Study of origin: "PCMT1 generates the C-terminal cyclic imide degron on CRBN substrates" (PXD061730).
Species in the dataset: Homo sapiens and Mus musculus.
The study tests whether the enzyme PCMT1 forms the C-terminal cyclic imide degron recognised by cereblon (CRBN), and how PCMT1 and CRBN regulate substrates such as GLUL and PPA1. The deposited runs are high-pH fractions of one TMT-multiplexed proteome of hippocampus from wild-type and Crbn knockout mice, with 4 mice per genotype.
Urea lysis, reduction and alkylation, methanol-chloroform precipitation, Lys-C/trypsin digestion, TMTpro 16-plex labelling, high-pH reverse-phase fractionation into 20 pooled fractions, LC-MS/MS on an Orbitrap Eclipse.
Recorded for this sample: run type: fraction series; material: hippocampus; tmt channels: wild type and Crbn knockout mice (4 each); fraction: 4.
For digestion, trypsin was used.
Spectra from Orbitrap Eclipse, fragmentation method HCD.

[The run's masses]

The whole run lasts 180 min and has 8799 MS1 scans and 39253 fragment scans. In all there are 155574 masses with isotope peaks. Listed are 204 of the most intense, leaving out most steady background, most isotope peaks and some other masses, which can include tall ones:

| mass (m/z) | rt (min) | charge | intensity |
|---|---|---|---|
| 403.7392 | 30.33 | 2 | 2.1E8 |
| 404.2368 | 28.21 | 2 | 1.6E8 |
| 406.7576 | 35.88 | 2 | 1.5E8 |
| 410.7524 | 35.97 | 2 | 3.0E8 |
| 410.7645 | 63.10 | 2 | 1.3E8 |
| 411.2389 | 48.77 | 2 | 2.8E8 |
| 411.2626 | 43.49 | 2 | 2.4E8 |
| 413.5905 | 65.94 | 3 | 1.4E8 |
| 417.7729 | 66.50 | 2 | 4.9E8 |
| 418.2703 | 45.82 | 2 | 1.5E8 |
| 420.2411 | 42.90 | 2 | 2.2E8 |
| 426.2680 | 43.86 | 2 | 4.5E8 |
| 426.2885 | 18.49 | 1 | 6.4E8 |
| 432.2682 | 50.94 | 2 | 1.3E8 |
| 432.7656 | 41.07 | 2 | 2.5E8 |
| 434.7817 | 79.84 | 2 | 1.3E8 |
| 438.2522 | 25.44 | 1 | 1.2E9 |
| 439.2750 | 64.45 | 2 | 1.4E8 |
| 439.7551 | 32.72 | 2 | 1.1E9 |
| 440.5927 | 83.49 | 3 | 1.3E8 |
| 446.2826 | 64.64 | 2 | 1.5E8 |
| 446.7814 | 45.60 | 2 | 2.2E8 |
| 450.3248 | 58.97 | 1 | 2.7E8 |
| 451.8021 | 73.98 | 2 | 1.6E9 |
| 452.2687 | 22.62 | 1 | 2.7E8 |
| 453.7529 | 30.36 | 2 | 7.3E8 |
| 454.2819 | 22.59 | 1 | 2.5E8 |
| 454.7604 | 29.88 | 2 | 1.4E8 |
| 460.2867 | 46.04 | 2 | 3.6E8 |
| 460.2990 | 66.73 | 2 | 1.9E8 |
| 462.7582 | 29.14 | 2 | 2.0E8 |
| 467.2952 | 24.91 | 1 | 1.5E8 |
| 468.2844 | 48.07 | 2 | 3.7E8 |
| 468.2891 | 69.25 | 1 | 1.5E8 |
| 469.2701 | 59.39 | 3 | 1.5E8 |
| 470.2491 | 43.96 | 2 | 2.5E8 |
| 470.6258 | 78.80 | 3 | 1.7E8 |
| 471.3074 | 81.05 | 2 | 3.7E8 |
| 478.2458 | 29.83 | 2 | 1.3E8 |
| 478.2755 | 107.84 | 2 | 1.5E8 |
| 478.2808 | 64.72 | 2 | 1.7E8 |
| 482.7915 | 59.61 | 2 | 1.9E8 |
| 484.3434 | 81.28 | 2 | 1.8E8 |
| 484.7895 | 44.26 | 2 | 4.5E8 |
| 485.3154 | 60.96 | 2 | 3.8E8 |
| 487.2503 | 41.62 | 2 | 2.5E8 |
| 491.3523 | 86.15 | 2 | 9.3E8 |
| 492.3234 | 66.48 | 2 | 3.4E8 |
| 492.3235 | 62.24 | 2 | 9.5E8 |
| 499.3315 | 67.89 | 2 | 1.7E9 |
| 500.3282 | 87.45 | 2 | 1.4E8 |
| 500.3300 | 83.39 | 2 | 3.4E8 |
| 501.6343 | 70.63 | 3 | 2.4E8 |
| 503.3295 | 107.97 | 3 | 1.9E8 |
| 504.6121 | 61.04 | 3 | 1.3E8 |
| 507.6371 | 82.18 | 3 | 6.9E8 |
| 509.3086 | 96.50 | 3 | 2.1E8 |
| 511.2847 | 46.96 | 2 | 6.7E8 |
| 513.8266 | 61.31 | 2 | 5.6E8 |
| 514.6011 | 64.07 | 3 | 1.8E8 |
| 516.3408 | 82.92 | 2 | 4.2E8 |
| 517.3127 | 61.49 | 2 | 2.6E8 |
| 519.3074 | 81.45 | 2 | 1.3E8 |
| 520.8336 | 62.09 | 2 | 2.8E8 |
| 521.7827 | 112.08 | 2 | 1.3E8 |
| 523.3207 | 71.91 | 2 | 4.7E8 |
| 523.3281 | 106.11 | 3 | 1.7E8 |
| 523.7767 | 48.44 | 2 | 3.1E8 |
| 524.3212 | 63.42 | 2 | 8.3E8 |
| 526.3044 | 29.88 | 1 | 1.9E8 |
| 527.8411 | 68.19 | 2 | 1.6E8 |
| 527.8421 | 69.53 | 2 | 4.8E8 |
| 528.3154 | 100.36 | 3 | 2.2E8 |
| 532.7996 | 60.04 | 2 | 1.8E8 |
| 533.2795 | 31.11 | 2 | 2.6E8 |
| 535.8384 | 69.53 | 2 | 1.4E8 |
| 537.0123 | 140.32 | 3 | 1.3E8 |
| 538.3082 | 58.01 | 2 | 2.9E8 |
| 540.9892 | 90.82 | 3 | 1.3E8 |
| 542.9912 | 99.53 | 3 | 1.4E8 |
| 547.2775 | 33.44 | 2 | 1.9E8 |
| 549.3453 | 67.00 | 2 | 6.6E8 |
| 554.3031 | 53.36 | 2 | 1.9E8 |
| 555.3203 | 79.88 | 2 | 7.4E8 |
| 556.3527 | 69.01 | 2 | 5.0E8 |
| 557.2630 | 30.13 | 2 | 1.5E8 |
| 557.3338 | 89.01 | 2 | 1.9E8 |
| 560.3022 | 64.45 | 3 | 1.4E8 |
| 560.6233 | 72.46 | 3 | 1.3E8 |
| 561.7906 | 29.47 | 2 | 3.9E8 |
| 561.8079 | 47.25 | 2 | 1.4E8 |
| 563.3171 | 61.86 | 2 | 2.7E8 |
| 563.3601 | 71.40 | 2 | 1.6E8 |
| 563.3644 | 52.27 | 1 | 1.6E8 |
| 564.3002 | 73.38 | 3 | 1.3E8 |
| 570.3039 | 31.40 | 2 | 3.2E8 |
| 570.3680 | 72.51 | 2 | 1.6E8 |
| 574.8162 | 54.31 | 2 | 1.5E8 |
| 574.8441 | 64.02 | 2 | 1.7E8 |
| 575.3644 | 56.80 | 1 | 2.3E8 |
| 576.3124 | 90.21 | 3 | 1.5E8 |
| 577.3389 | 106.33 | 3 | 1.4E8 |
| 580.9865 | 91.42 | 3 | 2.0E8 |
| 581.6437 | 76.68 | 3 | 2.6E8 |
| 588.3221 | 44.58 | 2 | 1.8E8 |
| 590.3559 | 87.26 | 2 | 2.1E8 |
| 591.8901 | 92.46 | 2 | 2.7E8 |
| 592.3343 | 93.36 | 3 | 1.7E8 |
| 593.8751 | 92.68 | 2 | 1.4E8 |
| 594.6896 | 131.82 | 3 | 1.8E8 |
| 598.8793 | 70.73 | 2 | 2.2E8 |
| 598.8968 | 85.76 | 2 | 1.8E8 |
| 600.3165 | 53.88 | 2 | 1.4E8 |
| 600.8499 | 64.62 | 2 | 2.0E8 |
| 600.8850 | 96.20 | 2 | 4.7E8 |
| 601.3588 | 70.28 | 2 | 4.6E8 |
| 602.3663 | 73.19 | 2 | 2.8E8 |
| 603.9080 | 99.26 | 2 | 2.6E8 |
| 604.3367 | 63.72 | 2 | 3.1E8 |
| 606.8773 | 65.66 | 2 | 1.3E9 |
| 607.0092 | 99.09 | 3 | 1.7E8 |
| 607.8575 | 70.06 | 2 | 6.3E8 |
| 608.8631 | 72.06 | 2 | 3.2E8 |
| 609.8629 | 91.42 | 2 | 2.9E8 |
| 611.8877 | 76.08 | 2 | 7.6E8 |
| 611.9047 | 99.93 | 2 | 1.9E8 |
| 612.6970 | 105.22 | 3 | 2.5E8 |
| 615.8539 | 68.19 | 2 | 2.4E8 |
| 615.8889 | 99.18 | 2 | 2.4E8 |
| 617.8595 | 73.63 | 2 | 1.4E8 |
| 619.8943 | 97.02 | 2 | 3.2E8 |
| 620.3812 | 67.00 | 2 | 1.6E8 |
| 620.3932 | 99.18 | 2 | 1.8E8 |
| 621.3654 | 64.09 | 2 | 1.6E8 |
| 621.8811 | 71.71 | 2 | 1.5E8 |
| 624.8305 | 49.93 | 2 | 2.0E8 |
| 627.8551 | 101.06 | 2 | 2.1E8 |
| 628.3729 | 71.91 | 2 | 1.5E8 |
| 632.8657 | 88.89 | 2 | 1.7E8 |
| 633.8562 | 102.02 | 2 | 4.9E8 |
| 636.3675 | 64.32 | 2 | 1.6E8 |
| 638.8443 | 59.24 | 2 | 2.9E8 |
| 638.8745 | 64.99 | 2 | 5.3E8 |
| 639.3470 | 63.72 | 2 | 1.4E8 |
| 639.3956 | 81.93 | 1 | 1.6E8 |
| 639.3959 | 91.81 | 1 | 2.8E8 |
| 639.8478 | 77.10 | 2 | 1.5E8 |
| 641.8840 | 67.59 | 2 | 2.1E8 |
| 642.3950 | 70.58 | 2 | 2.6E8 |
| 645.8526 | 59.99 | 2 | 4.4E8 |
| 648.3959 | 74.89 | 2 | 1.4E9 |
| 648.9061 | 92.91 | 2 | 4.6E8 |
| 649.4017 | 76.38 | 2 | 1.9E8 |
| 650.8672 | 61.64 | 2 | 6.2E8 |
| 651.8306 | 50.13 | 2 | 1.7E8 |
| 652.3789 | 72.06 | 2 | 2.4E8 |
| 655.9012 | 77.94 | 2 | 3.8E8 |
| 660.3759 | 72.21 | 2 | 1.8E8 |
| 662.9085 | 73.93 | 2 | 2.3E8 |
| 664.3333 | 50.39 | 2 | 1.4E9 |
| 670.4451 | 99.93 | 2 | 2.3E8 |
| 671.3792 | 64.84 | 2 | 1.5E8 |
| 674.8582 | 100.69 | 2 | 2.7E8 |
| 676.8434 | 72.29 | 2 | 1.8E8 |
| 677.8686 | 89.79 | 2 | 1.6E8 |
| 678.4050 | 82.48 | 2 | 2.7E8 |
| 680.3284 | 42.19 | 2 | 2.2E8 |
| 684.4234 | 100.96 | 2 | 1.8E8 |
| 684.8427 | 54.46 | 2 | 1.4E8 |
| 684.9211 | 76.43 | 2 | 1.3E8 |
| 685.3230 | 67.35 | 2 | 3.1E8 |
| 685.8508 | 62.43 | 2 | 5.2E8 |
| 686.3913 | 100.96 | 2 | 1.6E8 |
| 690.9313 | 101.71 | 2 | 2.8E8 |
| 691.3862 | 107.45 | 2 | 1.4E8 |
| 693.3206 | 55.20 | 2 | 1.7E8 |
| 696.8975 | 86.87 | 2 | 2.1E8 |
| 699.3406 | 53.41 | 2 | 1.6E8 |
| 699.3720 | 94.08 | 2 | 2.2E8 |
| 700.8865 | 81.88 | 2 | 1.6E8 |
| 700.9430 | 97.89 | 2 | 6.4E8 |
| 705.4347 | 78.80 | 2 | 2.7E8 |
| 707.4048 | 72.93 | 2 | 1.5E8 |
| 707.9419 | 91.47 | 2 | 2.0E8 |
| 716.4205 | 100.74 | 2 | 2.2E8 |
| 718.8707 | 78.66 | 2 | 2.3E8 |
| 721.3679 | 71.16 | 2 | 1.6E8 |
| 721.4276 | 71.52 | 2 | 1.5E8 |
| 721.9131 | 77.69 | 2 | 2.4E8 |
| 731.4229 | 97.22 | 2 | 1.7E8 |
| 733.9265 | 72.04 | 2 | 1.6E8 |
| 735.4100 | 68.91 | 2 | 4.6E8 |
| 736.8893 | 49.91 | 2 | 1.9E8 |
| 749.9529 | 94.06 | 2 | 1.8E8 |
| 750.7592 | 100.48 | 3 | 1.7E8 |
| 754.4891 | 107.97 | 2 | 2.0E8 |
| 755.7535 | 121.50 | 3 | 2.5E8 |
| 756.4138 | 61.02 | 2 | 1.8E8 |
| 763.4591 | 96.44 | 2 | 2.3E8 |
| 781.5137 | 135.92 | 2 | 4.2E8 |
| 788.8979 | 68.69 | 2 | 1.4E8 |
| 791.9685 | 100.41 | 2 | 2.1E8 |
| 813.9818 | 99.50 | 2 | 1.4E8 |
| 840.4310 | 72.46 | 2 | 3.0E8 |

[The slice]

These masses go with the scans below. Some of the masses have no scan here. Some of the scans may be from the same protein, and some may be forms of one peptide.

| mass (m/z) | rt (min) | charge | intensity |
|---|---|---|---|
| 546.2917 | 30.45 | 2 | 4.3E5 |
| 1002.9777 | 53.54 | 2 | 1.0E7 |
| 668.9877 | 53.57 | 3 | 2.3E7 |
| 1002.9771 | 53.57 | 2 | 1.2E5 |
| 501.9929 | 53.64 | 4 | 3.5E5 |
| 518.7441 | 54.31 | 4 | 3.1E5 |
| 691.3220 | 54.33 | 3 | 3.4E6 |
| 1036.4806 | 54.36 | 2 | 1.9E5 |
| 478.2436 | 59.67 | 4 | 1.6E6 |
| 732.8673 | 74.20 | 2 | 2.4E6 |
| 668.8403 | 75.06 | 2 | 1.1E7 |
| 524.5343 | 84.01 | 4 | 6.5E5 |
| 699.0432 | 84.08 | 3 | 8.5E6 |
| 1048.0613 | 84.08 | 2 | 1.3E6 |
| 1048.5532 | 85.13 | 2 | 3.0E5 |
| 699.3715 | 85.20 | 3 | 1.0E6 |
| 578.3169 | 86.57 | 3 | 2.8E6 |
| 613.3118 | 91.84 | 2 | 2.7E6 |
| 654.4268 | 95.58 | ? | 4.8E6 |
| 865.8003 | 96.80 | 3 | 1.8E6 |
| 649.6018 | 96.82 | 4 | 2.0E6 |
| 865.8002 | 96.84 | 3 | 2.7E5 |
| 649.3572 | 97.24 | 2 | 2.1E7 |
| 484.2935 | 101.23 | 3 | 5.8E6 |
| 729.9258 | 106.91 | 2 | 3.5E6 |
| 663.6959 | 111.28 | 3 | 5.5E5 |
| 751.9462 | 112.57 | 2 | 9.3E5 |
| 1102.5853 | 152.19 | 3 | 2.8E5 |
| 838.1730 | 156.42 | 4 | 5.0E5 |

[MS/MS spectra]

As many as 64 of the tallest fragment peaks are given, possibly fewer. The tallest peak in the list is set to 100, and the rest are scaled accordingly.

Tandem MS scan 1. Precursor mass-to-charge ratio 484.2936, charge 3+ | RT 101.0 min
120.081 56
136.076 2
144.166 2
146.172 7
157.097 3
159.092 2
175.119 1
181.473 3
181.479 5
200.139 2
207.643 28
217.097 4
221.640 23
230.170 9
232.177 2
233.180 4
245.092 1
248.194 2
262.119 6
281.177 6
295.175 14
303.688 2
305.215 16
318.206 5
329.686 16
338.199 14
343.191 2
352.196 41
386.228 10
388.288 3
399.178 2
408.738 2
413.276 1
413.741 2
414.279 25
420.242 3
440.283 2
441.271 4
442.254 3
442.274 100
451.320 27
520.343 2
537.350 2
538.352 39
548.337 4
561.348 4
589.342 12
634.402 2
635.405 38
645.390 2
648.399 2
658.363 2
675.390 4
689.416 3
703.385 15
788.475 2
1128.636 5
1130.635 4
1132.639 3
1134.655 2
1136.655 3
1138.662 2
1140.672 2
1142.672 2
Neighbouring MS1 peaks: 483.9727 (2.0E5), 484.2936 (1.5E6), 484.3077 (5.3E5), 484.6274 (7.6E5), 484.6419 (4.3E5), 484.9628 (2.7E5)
Interpretation: [TMTpro]-HFNLPSK[TMTpro], 99%
Protein: TBC1 domain family member 24 (Tbc1d24, Q3UUG6)
Marked peaks: 442.274 [b1], 120.081 [imm. F], 352.196 [b3²⁺], 538.352 [y2], 635.405 [y3], 451.320 [y1], 414.279 [a1], 221.640 [b1²⁺], 305.215 [intact tag], 703.385 [b3], 295.175 [b2²⁺], 589.342 [b2], 262.119 [internal FN], 318.206 [y3²⁺], 561.348 [a2], 675.390 [a3], 343.191 [b3-H2O²⁺], 520.343 [y2-H2O], 408.738 [b4²⁺]

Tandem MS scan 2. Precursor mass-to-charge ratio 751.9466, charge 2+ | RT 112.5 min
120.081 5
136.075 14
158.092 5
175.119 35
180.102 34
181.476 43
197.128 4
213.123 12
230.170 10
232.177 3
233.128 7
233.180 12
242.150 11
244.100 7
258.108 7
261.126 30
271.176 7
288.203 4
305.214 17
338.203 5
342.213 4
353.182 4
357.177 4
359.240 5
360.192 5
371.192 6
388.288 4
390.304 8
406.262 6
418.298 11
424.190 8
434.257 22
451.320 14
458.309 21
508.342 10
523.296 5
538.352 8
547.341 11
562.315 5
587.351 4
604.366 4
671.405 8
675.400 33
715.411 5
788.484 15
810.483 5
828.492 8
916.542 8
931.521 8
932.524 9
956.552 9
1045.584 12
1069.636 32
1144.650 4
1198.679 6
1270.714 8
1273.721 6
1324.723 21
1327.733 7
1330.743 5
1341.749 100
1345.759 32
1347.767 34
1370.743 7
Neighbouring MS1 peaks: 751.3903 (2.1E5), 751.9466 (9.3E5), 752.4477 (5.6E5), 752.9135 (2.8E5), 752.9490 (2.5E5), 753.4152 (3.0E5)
Interpretation: [TMTpro]-ELQLQEVALR, 99%
Protein: DDB1- and CUL4-associated factor 1 (Dcaf1, Q80TR8)
Marked peaks: 175.119 [y1], 675.400 [b3], 1069.636 [y9], 434.257 [b1], 458.309 [y4], 305.214 [intact tag], 788.484 [b4], 1045.584 [b6], 547.341 [b2], 956.552 [y8], 916.542 [b5], 828.492 [y7], 271.176 [y2-NH3], 406.262 [a1], 371.192 [internal LQE], 715.411 [y6], 810.483 [y7-H2O], 158.092 [y1-NH3], 359.240 [y3], 1144.650 [b7], 353.182 [internal LQE-H2O], 288.203 [y2], 357.177 [internal QEV], 342.213 [y3-NH3], 587.351 [y5]

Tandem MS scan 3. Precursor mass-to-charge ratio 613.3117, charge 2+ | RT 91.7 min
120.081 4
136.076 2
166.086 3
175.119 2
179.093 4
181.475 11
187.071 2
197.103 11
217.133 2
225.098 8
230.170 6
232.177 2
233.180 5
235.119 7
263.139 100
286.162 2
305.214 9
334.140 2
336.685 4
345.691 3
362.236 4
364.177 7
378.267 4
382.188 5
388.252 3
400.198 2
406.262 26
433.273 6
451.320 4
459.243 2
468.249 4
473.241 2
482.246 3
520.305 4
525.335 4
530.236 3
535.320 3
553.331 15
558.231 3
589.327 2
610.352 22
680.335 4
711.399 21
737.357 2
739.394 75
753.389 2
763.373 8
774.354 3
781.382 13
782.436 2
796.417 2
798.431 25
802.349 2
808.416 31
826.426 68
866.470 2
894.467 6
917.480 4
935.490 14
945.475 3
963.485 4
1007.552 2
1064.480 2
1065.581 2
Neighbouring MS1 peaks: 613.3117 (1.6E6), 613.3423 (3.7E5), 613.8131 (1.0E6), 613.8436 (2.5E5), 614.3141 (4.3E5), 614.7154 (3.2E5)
Interpretation: [TMTpro]-TFGESHPF, 99%
Protein: Leukotriene A-4 hydrolase (Lta4h, P24527)
Marked peaks: 263.139 [y2], 739.394 [b4], 826.426 [b5], 808.416 [b5-H2O], 406.262 [b1], 798.431 [a5], 610.352 [b3], 711.399 [a4], 553.331 [b2], 935.490 [a6], 197.103 [internal SH-CO], 305.214 [intact tag], 225.098 [internal SH], 235.119 [internal HP], 382.188 [y3-H2O], 525.335 [a2], 378.267 [a1], 120.081 [imm. F], 963.485 [b6], 482.246 [b6²⁺], 945.475 [b6-H2O], 535.320 [b2-H2O], 166.086 [y1], 802.349 [y7-H2O], 400.198 [y3], 473.241 [b6-H2O²⁺], 187.071 [internal GE], 334.140 [internal FGE]

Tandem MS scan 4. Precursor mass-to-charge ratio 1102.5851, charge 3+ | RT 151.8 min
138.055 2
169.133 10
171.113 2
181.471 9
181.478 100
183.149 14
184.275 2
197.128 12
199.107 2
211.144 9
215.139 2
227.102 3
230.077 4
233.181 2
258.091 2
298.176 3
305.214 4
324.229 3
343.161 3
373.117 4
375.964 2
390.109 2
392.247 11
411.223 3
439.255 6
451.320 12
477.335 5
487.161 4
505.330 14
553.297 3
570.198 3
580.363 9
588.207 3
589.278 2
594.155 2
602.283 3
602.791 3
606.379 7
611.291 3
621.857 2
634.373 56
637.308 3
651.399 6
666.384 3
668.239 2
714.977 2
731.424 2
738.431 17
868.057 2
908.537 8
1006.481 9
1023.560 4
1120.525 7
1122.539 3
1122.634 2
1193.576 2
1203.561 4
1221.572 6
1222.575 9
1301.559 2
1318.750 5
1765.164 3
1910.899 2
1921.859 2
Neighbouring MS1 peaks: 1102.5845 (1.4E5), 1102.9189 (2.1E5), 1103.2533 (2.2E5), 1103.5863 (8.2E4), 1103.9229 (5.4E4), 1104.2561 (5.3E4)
Interpretation: [TMTpro]-SLEPC[Carbamidomethyl]DNTPIIDNITPVVDGISAEK[TMTpro], 99%
Protein: Kinesin heavy chain isoform 5C (Kif5c, P28738)
Marked peaks: 634.373 [b3], 738.431 [y4], 505.330 [b2], 183.149 [internal PI-CO], 451.320 [y1], 197.128 [internal PV], 392.247 [b1], 169.133 [internal PV-CO], 580.363 [y2], 211.144 [internal PI], 1006.481 [b6], 908.537 [y6], 1120.525 [b7], 606.379 [a3], 651.399 [y3], 1221.572 [b8], 439.255 [internal PIID], 477.335 [a2], 1318.750 [y10], 305.214 [intact tag], 1023.560 [y7], 487.161 [internal PC[Carbamidomethyl]DN], 373.117 [internal PC[Carbamidomethyl]D], 230.077 [internal DN], 1203.561 [b8-H2O], 666.384 [internal PIIDNI], 411.223 [internal PVVD], 553.297 [internal PIIDN], 343.161 [internal IDN], 227.102 [internal EP], 324.229 [internal PII], 588.207 [internal PC[Carbamidomethyl]DNT], 298.176 [internal TPV], 1193.576 [a8], 731.424 [b4], 258.091 [internal PC[Carbamidomethyl]], 1122.634 [y8], 199.107 [internal TP], 215.139 [internal IT], 390.109 [internal C[Carbamidomethyl]DN], 171.113 [internal GI]

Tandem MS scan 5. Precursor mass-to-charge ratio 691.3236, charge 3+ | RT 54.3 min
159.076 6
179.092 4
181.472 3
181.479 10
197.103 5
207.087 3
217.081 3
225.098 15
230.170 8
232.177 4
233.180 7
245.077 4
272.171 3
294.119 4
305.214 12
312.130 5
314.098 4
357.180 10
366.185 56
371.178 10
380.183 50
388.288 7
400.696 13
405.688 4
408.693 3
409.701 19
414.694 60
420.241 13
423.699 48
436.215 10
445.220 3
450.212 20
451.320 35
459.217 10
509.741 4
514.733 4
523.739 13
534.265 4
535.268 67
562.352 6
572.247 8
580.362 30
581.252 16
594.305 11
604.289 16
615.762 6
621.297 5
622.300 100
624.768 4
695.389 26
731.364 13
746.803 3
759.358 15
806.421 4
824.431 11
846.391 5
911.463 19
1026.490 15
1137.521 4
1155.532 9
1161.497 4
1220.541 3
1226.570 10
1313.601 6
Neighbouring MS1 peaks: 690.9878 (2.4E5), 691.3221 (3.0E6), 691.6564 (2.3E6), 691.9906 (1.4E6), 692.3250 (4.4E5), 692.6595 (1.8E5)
Interpretation: [TMTpro]-DDSHSAEDSEDEK[TMTpro], 99%
Protein: Nuclear ubiquitous casein and cyclin-dependent kinase substrate 1 (Nucks1, Q80XU3)
Marked peaks: 622.300 [b3], 535.268 [b2], 414.694 [b5-H2O²⁺], 380.183 [b4²⁺], 423.699 [b5²⁺], 451.320 [y1], 580.362 [y2], 695.389 [y3], 450.212 [b6-H2O²⁺], 911.463 [y5], 604.289 [b3-H2O], 581.252 [b8²⁺], 759.358 [b4], 225.098 [internal SH], 1026.490 [y6], 420.241 [b1], 731.364 [a4], 523.739 [b7²⁺], 305.214 [intact tag], 824.431 [y4], 594.305 [a3], 371.178 [b4-H2O²⁺], 459.217 [b6²⁺], 1226.570 [y8], 1155.532 [y7], 572.247 [b8-H2O²⁺], 615.762 [b9-H2O²⁺], 1313.601 [y9], 562.352 [y2-H2O], 159.076 [internal SA], 846.391 [b5], 197.103 [internal SH-CO], 312.130 [internal SHS], 1161.497 [b8], 624.768 [b9²⁺], 245.077 [internal ED], 806.421 [y4-H2O], 1137.521 [y7-H2O], 514.733 [b7-H2O²⁺], 294.119 [internal SHS-H2O], 217.081 [internal SE], 207.087 [internal SH-H2O], 746.803 [b11²⁺]

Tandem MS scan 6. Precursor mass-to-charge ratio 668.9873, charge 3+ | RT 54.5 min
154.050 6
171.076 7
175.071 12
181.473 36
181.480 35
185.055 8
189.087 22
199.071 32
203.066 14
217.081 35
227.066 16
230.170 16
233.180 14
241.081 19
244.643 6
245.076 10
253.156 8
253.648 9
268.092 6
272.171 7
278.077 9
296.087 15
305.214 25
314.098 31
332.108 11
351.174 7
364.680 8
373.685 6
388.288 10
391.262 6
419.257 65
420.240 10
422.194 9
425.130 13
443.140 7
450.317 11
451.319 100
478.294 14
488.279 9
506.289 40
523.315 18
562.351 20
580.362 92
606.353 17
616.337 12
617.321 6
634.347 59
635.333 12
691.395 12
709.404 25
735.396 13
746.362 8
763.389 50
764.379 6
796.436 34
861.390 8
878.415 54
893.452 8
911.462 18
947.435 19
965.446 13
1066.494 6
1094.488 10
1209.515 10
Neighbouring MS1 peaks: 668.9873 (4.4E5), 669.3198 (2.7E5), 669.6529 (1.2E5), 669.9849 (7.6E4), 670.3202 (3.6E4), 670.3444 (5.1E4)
Interpretation: [TMTpro]-NSQEDSEDSEEK[TMTpro], 99%
Protein: Nuclear ubiquitous casein and cyclin-dependent kinase substrate 1 (Nucks1, Q80XU3)
Marked peaks: 451.319 [y1], 580.362 [y2], 419.257 [b1], 634.347 [b3], 878.415 [b5], 763.389 [b4], 506.289 [b2], 217.081 [internal SE], 796.436 [y4], 199.071 [internal SE-H2O], 314.098 [internal EDS-H2O], 709.404 [y3], 305.214 [intact tag], 189.087 [internal SE-CO], 562.351 [y2-H2O], 947.435 [b6-H2O], 911.462 [y5], 606.353 [a3], 227.066 [internal ED-H2O], 203.066 [internal DS], 478.294 [a2], 965.446 [b6], 735.396 [a4], 691.395 [y3-H2O], 175.071 [internal DS-CO], 616.337 [b3-H2O], 332.108 [internal EDS], 245.076 [internal ED], 1209.515 [b8], 1094.488 [b7], 488.279 [b2-H2O], 861.390 [b5-NH3], 746.362 [b4-NH3], 893.452 [y5-H2O], 185.055 [internal DS-H2O], 617.321 [b3-NH3], 1066.494 [a7], 391.262 [a1]

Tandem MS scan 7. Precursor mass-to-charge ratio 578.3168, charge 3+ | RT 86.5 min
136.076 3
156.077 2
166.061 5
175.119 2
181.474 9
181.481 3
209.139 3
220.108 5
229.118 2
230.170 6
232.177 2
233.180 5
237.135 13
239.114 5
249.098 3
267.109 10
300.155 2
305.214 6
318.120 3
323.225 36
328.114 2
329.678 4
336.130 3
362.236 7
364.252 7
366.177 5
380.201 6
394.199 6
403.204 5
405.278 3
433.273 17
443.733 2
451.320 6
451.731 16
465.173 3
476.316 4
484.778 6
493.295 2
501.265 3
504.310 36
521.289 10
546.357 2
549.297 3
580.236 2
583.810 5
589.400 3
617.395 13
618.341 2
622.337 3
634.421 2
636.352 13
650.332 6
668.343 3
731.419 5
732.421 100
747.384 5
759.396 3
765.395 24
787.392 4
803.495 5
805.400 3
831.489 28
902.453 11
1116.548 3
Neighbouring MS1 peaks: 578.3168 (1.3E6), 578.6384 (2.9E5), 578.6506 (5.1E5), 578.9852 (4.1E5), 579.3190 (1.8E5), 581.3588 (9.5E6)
Interpretation: [TMTpro]-QALDQRQEQ[Deamidated]RR, 40%; else [TMTpro]-QALDQRQ[Deamidated]EQRR, 35%; else [TMTpro]-QALDQ[Deamidated]RQEQRR, 20%
Same sequence; the site is what is uncertain.
Protein: Multiple epidermal growth factor-like domains protein 8 (Megf8, P60882)
Marked peaks (top candidate): 732.421 [b4], 504.310 [b2], 433.273 [b1], 617.395 [b3], 305.214 [intact tag], 476.316 [a2], 405.278 [a1], 589.400 [a3], 501.265 [y7²⁺], 1116.548 [y8], 300.155 [internal ALD], 175.119 [y1]

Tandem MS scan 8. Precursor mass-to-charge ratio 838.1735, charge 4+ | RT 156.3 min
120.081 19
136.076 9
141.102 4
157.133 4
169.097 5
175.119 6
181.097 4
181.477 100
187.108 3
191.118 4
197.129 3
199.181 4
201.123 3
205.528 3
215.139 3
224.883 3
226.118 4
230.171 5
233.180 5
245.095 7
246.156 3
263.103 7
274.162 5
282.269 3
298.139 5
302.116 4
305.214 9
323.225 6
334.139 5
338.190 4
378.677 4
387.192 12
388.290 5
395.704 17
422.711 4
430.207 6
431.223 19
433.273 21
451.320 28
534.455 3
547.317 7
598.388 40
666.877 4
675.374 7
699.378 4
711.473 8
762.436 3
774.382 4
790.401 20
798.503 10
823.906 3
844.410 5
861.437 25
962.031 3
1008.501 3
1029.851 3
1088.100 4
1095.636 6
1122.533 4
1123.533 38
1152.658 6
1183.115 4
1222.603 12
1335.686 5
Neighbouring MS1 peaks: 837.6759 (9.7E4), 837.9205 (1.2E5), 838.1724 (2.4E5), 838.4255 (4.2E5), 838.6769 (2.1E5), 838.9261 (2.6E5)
Interpretation: [TMTpro]-QNQDAFDVIITDSSDPM[Oxidation]GPAESLFK[TMTpro], 99%
Protein: Spermidine synthase (Srm, Q64674)
Marked peaks: 598.388 [y2], 1123.533 [b7], 451.320 [y1], 861.437 [b5], 433.273 [b1], 790.401 [b4], 120.081 [imm. F], 1222.603 [b8], 798.503 [y4], 305.214 [intact tag], 711.473 [y3], 245.095 [internal PM[Oxidation]], 675.374 [b3], 263.103 [internal FD], 547.317 [b2], 1152.658 [y8], 1095.636 [y7], 1335.686 [b9], 169.097 [internal PA], 334.139 [internal DAF], 844.410 [b5-NH3], 298.139 [internal PAE], 302.116 [internal PM[Oxidation]G], 226.118 [internal GPA], 141.102 [internal PA-CO], 1008.501 [b6], 201.123 [internal SL], 215.139 [internal IT], 197.129 [internal IT-H2O]

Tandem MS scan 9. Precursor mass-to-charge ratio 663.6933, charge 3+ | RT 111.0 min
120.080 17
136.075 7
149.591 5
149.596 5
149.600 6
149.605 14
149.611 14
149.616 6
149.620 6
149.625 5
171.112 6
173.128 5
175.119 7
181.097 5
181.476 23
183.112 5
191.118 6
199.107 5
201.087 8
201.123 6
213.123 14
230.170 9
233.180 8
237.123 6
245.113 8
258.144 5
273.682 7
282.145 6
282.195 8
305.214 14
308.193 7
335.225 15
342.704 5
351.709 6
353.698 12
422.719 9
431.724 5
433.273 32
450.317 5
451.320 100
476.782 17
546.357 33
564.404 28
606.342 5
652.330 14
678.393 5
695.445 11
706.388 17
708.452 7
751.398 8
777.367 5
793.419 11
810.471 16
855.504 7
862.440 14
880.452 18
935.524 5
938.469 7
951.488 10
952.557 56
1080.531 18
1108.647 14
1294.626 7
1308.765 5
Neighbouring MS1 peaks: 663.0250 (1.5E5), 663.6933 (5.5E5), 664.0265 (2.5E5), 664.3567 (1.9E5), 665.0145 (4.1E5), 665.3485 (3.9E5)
Interpretation: [TMTpro]-QLC[Carbamidomethyl]SSAEVDMIK[TMTpro], 99%
Protein: Dedicator of cytokinesis protein 9 (Dock9, Q8BIK4)
Marked peaks: 451.320 [y1], 546.357 [b2], 433.273 [b1], 564.404 [y2], 1080.531 [b7], 880.452 [b5], 706.388 [b3], 810.471 [y4], 305.214 [intact tag], 862.440 [b5-H2O], 793.419 [b4], 695.445 [y3], 951.488 [b6], 201.087 [internal AE], 1294.626 [b9], 678.393 [a3]

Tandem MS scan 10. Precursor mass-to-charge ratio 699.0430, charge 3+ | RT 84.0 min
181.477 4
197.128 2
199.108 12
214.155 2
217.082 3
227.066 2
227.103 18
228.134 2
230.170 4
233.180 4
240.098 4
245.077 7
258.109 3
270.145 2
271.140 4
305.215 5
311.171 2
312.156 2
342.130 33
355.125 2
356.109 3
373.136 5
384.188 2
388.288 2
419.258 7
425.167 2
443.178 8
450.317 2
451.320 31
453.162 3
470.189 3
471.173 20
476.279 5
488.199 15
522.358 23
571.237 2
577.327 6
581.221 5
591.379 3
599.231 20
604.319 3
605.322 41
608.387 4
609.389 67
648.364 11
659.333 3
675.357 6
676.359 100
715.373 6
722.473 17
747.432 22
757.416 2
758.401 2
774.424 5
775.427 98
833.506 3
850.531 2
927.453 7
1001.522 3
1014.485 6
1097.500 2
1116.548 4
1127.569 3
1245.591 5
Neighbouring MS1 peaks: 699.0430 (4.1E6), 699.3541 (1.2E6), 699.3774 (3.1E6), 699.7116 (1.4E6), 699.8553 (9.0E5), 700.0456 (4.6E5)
Interpretation: [TMTpro]-NGEAVPEDEQISAK[TMTpro], 99%
Protein: Kinesin heavy chain isoform 5C (Kif5c, P28738)
Marked peaks: 676.359 [b4], 775.427 [b5], 609.389 [y3], 605.322 [b3], 342.130 [internal PED], 451.320 [y1], 522.358 [y2], 747.432 [a5], 471.173 [internal PEDE], 599.231 [internal PEDEQ], 227.103 [internal PE], 722.473 [y4], 199.108 [internal PE-CO], 648.364 [a4], 419.258 [b1], 245.077 [internal ED], 577.327 [a3], 476.279 [b2], 305.215 [intact tag], 1245.591 [b9], 373.136 [internal DEQ], 1116.548 [b8], 240.098 [internal EQ-H2O], 258.109 [internal EQ], 217.082 [internal ED-CO], 1001.522 [b7], 591.379 [y3-H2O], 833.506 [y5-NH3], 659.333 [b4-NH3], 757.416 [b5-H2O], 355.125 [internal DEQ-H2O], 850.531 [y5], 197.128 [internal VP], 758.401 [b5-NH3], 227.066 [internal ED-H2O]

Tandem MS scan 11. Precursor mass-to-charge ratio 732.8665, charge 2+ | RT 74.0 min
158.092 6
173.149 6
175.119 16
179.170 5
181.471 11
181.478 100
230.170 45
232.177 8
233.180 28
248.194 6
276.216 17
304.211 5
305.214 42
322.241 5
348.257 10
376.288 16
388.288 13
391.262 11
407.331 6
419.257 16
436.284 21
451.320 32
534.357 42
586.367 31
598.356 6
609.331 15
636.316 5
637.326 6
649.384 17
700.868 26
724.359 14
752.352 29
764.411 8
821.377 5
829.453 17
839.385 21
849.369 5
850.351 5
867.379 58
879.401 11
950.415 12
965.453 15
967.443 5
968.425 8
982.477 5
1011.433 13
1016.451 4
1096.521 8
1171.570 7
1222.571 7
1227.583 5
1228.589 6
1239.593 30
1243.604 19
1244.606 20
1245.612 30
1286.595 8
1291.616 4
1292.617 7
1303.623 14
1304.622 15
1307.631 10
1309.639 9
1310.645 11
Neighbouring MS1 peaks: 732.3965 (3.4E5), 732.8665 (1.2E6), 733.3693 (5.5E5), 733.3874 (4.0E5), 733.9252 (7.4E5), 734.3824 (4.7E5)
Interpretation: [TMTpro]-NMSDDM[Oxidation]K[TMTpro], 65%; else anything else, 35%
Protein: Microtubule cross-linking factor 1 (Mtcl1, Q3UHU5) (or a close relative), if the peptide is right
Marked peaks: 867.379 [b5], 305.214 [intact tag], 534.357 [y2-CH4SO], 451.320 [y1], 752.352 [b4], 700.868 [precursor-CH4SO²⁺], 839.385 [a5], 649.384 [y3-CH4SO], 419.257 [b1], 609.331 [a3], 724.359 [precursor-NH3²⁺], 950.415 [b6-CH4SO], 391.262 [a1], 764.411 [y4-CH4SO], 637.326 [b3], 598.356 [y2], 982.477 [y6-CH4SO], 849.369 [b5-H2O], 850.351 [b5-NH3]

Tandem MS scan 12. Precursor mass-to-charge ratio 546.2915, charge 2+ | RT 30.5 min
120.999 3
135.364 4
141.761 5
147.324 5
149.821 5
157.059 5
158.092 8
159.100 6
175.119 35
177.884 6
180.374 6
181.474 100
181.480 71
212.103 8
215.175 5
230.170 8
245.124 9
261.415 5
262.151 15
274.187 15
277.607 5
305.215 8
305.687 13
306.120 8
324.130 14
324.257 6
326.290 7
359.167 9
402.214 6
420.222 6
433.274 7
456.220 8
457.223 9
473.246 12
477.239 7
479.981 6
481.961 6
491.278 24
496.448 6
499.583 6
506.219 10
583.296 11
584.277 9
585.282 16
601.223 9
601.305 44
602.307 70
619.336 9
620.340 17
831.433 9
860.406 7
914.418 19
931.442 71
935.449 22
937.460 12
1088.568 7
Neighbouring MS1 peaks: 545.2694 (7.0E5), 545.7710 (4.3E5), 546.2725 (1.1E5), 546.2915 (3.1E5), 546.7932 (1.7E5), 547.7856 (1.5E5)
Interpretation: [TMTpro]-ADQPNSR, 30%; else anything else, 70%
Protein: Microtubule cross-linking factor 1 (Mtcl1, Q3UHU5), if the peptide is right
Marked peaks: 602.307 [b3-NH3], 601.305 [y5], 175.119 [y1], 491.278 [b2], 262.151 [y2], 473.246 [y4], 583.296 [y5-H2O], 245.124 [y2-NH3], 584.277 [y5-NH3], 359.167 [y3-NH3], 619.336 [b3], 158.092 [y1-NH3], 456.220 [y4-NH3], 305.215 [intact tag]

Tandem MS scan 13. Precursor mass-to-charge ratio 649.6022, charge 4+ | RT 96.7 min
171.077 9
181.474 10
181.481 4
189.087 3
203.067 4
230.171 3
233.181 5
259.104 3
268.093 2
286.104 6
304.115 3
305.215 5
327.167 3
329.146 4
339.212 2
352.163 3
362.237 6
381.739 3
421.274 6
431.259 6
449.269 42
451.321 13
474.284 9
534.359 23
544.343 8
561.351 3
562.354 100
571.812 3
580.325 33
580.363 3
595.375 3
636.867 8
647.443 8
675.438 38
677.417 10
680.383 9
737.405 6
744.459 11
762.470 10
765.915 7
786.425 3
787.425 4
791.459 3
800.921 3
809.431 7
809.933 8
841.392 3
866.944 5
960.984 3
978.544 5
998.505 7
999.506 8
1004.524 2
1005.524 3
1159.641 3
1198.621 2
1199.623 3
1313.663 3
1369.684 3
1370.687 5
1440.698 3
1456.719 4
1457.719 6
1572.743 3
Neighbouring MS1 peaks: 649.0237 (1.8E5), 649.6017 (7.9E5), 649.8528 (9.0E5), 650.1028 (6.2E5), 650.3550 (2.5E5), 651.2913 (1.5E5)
Interpretation: [TMTpro]-GSLISTDSGNSLPDRNPEK[TMTpro], 99%
Protein: Dedicator of cytokinesis protein 9 (Dock9, Q8BIK4)
Marked peaks: 562.354 [b3], 449.269 [b2], 675.438 [b4], 580.325 [y7²⁺], 534.359 [a3], 451.321 [y1], 744.459 [b5-H2O], 762.470 [b5], 677.417 [y3], 680.383 [y9²⁺], 474.284 [y5²⁺], 171.077 [internal ST-H2O], 809.933 [y12²⁺+i], 544.343 [b3-H2O], 636.867 [y8²⁺], 647.443 [a4], 765.915 [y11²⁺], 809.431 [y12²⁺], 421.274 [a2], 737.405 [y10²⁺], 431.259 [b2-H2O], 286.104 [internal STD-H2O], 362.237 [b1], 866.944 [y13²⁺], 978.544 [b7], 305.215 [intact tag], 203.067 [internal DS], 189.087 [internal ST], 800.921 [y12-NH3²⁺], 304.115 [internal STD], 1159.641 [y7], 960.984 [y15²⁺], 580.363 [y2], 571.812 [y7-NH3²⁺], 259.104 [internal SGN], 791.459 [y4], 339.212 [y3²⁺]

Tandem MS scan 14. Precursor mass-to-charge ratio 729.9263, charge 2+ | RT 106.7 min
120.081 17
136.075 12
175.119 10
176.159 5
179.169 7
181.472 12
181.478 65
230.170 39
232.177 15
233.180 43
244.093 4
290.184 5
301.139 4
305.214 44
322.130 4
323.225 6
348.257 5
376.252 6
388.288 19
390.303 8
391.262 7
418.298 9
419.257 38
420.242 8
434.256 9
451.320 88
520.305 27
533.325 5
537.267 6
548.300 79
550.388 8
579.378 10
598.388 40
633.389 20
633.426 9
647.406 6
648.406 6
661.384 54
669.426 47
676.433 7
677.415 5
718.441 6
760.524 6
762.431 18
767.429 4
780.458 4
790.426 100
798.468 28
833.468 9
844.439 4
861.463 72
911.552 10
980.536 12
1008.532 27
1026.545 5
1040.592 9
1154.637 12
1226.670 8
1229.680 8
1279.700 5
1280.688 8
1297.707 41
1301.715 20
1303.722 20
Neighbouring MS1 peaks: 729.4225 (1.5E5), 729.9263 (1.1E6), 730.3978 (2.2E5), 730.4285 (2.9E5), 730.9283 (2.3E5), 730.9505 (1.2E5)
Interpretation: [TMTpro]-NELEAFK[TMTpro], 99%
Protein: Hsp90 co-chaperone Cdc37-like 1 (Cdc37l1, Q9CZP7)
Marked peaks: 790.426 [b4], 451.320 [y1], 548.300 [b2], 861.463 [b5], 661.384 [b3], 669.426 [y3], 305.214 [intact tag], 598.388 [y2], 419.257 [b1], 798.468 [y4], 520.305 [a2], 1008.532 [b6], 633.389 [a3], 762.431 [a4], 120.081 [imm. F], 980.536 [a6], 911.552 [y5], 1040.592 [y6], 833.468 [a5], 391.262 [a1], 780.458 [y4-H2O], 844.439 [b5-NH3]

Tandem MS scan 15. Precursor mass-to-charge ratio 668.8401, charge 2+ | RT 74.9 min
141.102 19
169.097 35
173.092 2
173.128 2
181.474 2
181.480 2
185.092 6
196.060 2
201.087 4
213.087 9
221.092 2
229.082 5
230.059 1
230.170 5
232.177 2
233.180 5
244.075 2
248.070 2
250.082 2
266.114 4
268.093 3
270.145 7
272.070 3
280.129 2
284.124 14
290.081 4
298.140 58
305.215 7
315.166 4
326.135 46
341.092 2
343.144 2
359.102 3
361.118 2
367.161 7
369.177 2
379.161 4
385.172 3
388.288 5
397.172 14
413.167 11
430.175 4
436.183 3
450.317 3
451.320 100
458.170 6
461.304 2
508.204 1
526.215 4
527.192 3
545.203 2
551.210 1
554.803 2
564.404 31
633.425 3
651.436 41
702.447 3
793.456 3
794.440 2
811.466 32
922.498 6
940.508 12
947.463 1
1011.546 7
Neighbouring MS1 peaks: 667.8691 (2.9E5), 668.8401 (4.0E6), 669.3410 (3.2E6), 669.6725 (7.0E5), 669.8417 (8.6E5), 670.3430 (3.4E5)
Interpretation: [Acetyl]-ADPAEC[Carbamidomethyl]SIK[TMTpro], 99%
Protein: Kinesin heavy chain isoform 5C (Kif5c, P28738)
Marked peaks: 451.320 [y1], 298.140 [a3], 326.135 [b3], 651.436 [y3], 169.097 [internal PA], 811.466 [y4], 564.404 [y2], 141.102 [internal PA-CO], 397.172 [b4], 284.124 [internal DPA], 940.508 [y5], 413.167 [internal DPAE], 213.087 [internal DP], 1011.546 [y6], 305.215 [intact tag], 185.092 [internal DP-CO], 922.498 [y5-H2O], 458.170 [internal PAEC[Carbamidomethyl]], 229.082 [b2], 201.087 [a2], 379.161 [b4-H2O], 526.215 [b5], 290.081 [internal EC[Carbamidomethyl]], 272.070 [internal EC[Carbamidomethyl]-H2O], 793.456 [y4-H2O], 633.425 [y3-H2O], 545.203 [internal PAEC[Carbamidomethyl]S], 248.070 [internal C[Carbamidomethyl]S], 369.177 [a4], 794.440 [y4-NH3], 554.803 [y7²⁺], 361.118 [internal AEC[Carbamidomethyl]], 508.204 [b5-H2O], 230.059 [internal C[Carbamidomethyl]S-H2O]

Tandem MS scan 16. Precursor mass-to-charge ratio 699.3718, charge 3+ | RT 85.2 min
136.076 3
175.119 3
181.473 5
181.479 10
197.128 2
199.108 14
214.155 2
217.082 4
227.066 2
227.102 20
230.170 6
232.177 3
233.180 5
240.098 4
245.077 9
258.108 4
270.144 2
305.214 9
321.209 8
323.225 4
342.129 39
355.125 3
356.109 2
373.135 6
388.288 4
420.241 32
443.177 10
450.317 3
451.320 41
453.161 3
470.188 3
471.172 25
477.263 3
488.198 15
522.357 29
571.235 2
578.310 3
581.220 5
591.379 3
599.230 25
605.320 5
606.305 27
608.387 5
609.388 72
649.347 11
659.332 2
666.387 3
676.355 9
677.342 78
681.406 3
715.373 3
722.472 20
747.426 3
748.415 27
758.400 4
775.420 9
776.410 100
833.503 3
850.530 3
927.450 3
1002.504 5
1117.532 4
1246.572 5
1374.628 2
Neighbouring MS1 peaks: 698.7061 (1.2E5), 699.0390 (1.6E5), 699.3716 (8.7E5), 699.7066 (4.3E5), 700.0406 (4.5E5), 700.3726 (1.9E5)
Compared with scan 10, the neutral mass is about 0.99 Da heavier. The peaks in common include that scan's y1, y2, y3, y4 and y5. Shifted by that mass: that scan's b1 to 420.241, b2 to 477.263, b3 to 606.305, b4 to 677.342, b5 to 776.410.
Interpretation: [TMTpro]-N[Deamidated]GEAVPEDEQISAK[TMTpro], 99%
Protein: Kinesin heavy chain isoform 5C (Kif5c, P28738)
Marked peaks: 776.410 [b5], 677.342 [b4], 609.388 [y3], 451.320 [y1], 342.129 [internal PED], 420.241 [b1], 522.357 [y2], 748.415 [a5], 606.305 [b3], 471.172 [internal PEDE], 599.230 [internal PEDEQ], 227.102 [internal PE], 722.472 [y4], 199.108 [internal PE-CO], 649.347 [a4], 245.077 [internal ED], 305.214 [intact tag], 373.135 [internal DEQ], 1002.504 [b7], 1246.572 [b9], 217.082 [internal ED-CO], 758.400 [b5-H2O], 258.108 [internal EQ], 240.098 [internal EQ-H2O], 1117.532 [b8], 578.310 [a3], 591.379 [y3-H2O], 850.530 [y5], 833.503 [y5-NH3], 355.125 [internal DEQ-H2O], 477.263 [b2], 659.332 [b4-H2O], 197.128 [internal VP], 227.066 [internal ED-H2O], 1374.628 [b10]

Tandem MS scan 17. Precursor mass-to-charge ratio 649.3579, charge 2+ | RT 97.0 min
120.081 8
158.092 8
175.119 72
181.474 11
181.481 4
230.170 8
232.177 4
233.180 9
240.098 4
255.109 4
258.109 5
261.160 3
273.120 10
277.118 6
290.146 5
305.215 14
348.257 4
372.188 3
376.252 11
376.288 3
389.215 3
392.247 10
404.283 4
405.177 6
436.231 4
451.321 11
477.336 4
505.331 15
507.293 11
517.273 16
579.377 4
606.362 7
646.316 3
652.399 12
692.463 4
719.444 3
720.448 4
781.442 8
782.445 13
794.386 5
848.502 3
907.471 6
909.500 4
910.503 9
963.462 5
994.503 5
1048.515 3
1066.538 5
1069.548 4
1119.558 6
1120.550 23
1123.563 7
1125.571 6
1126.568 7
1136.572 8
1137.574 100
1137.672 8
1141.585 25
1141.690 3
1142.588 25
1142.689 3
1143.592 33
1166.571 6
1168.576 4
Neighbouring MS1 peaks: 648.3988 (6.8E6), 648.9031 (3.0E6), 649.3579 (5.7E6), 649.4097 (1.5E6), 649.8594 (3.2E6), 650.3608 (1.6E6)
Interpretation: [TMTpro]-SLFEQVDR, 99%
Protein: Dehydrogenase/reductase SDR family member 1 (Dhrs1, Q99L04)
Marked peaks: 175.119 [y1], 517.273 [y4], 505.331 [b2], 305.215 [intact tag], 652.399 [b3], 392.247 [b1], 273.120 [y2-NH3], 781.442 [b4], 158.092 [y1-NH3], 120.081 [imm. F], 405.177 [internal FEQ], 290.146 [y2], 909.500 [b5], 477.336 [a2], 389.215 [y3], 372.188 [y3-NH3], 646.316 [y5]

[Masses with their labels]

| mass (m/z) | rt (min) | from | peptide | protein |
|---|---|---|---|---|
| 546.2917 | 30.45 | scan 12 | [TMTpro]-ADQPNSR (only a guess) | Mtcl1, if the peptide is right |
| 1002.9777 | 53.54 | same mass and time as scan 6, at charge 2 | [TMTpro]-NSQEDSEDSEEK[TMTpro] | Nucks1 |
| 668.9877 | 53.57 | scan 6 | [TMTpro]-NSQEDSEDSEEK[TMTpro] | Nucks1 |
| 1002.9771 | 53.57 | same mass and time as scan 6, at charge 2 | [TMTpro]-NSQEDSEDSEEK[TMTpro] | Nucks1 |
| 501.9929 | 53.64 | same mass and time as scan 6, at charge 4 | [TMTpro]-NSQEDSEDSEEK[TMTpro] | Nucks1 |
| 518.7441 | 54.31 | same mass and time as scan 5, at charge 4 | [TMTpro]-DDSHSAEDSEDEK[TMTpro] | Nucks1 |
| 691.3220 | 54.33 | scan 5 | [TMTpro]-DDSHSAEDSEDEK[TMTpro] | Nucks1 |
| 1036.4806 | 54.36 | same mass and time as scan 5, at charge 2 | [TMTpro]-DDSHSAEDSEDEK[TMTpro] | Nucks1 |
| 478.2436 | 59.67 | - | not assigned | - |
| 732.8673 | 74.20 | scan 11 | [TMTpro]-NMSDDM[Oxidation]K[TMTpro] (uncertain) | Mtcl1 (or a close relative), if the peptide is right |
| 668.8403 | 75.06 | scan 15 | [Acetyl]-ADPAEC[Carbamidomethyl]SIK[TMTpro] | Kif5c |
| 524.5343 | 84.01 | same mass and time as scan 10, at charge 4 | [TMTpro]-NGEAVPEDEQISAK[TMTpro] | Kif5c |
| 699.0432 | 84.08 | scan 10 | [TMTpro]-NGEAVPEDEQISAK[TMTpro] | Kif5c |
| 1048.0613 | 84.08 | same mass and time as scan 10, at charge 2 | [TMTpro]-NGEAVPEDEQISAK[TMTpro] | Kif5c |
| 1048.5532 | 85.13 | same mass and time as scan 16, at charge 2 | [TMTpro]-N[Deamidated]GEAVPEDEQISAK[TMTpro] | Kif5c |
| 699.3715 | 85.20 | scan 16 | [TMTpro]-N[Deamidated]GEAVPEDEQISAK[TMTpro] | Kif5c |
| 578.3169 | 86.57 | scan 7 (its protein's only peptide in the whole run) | [TMTpro]-QALDQRQEQ[Deamidated]RR (site uncertain) | Megf8 (rests on one peptide) |
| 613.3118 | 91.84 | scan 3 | [TMTpro]-TFGESHPF | Lta4h |
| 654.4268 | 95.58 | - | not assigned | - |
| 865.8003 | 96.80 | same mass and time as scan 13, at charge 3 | [TMTpro]-GSLISTDSGNSLPDRNPEK[TMTpro] | Dock9 |
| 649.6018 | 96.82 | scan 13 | [TMTpro]-GSLISTDSGNSLPDRNPEK[TMTpro] | Dock9 |
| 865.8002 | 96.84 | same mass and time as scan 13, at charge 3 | [TMTpro]-GSLISTDSGNSLPDRNPEK[TMTpro] | Dock9 |
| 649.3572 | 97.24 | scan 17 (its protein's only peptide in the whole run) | [TMTpro]-SLFEQVDR | Dhrs1 (rests on one peptide) |
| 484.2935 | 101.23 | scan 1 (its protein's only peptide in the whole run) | [TMTpro]-HFNLPSK[TMTpro] | Tbc1d24 (rests on one peptide) |
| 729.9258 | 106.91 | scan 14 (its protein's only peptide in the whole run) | [TMTpro]-NELEAFK[TMTpro] | Cdc37l1 (rests on one peptide) |
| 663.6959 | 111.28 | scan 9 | [TMTpro]-QLC[Carbamidomethyl]SSAEVDMIK[TMTpro] | Dock9 |
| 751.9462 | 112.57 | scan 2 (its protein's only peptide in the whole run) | [TMTpro]-ELQLQEVALR | Dcaf1 (rests on one peptide) |
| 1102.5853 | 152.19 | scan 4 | [TMTpro]-SLEPC[Carbamidomethyl]DNTPIIDNITPVVDGISAEK[TMTpro] | Kif5c |
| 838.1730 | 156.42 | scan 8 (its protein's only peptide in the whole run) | [TMTpro]-QNQDAFDVIITDSSDPM[Oxidation]GPAESLFK[TMTpro] | Srm (rests on one peptide) |

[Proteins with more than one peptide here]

- Scans 4, 10, 15 and 16: 3 peptides of Kinesin heavy chain isoform 5C (Kif5c, P28738). These scans cover residues 2-10, 372-385 and 389-413 of its 956 residues.
- Scans 5 and 6: 2 peptides of Nuclear ubiquitous casein and cyclin-dependent kinase substrate 1 (Nucks1, Q80XU3). These scans cover residues 53-64 and 71-83 of its 234 residues.
- Scans 9 and 13: 2 peptides of Dedicator of cytokinesis protein 9 (Dock9, Q8BIK4). These scans cover residues 1263-1281 and 1950-1961 of its 2055 residues.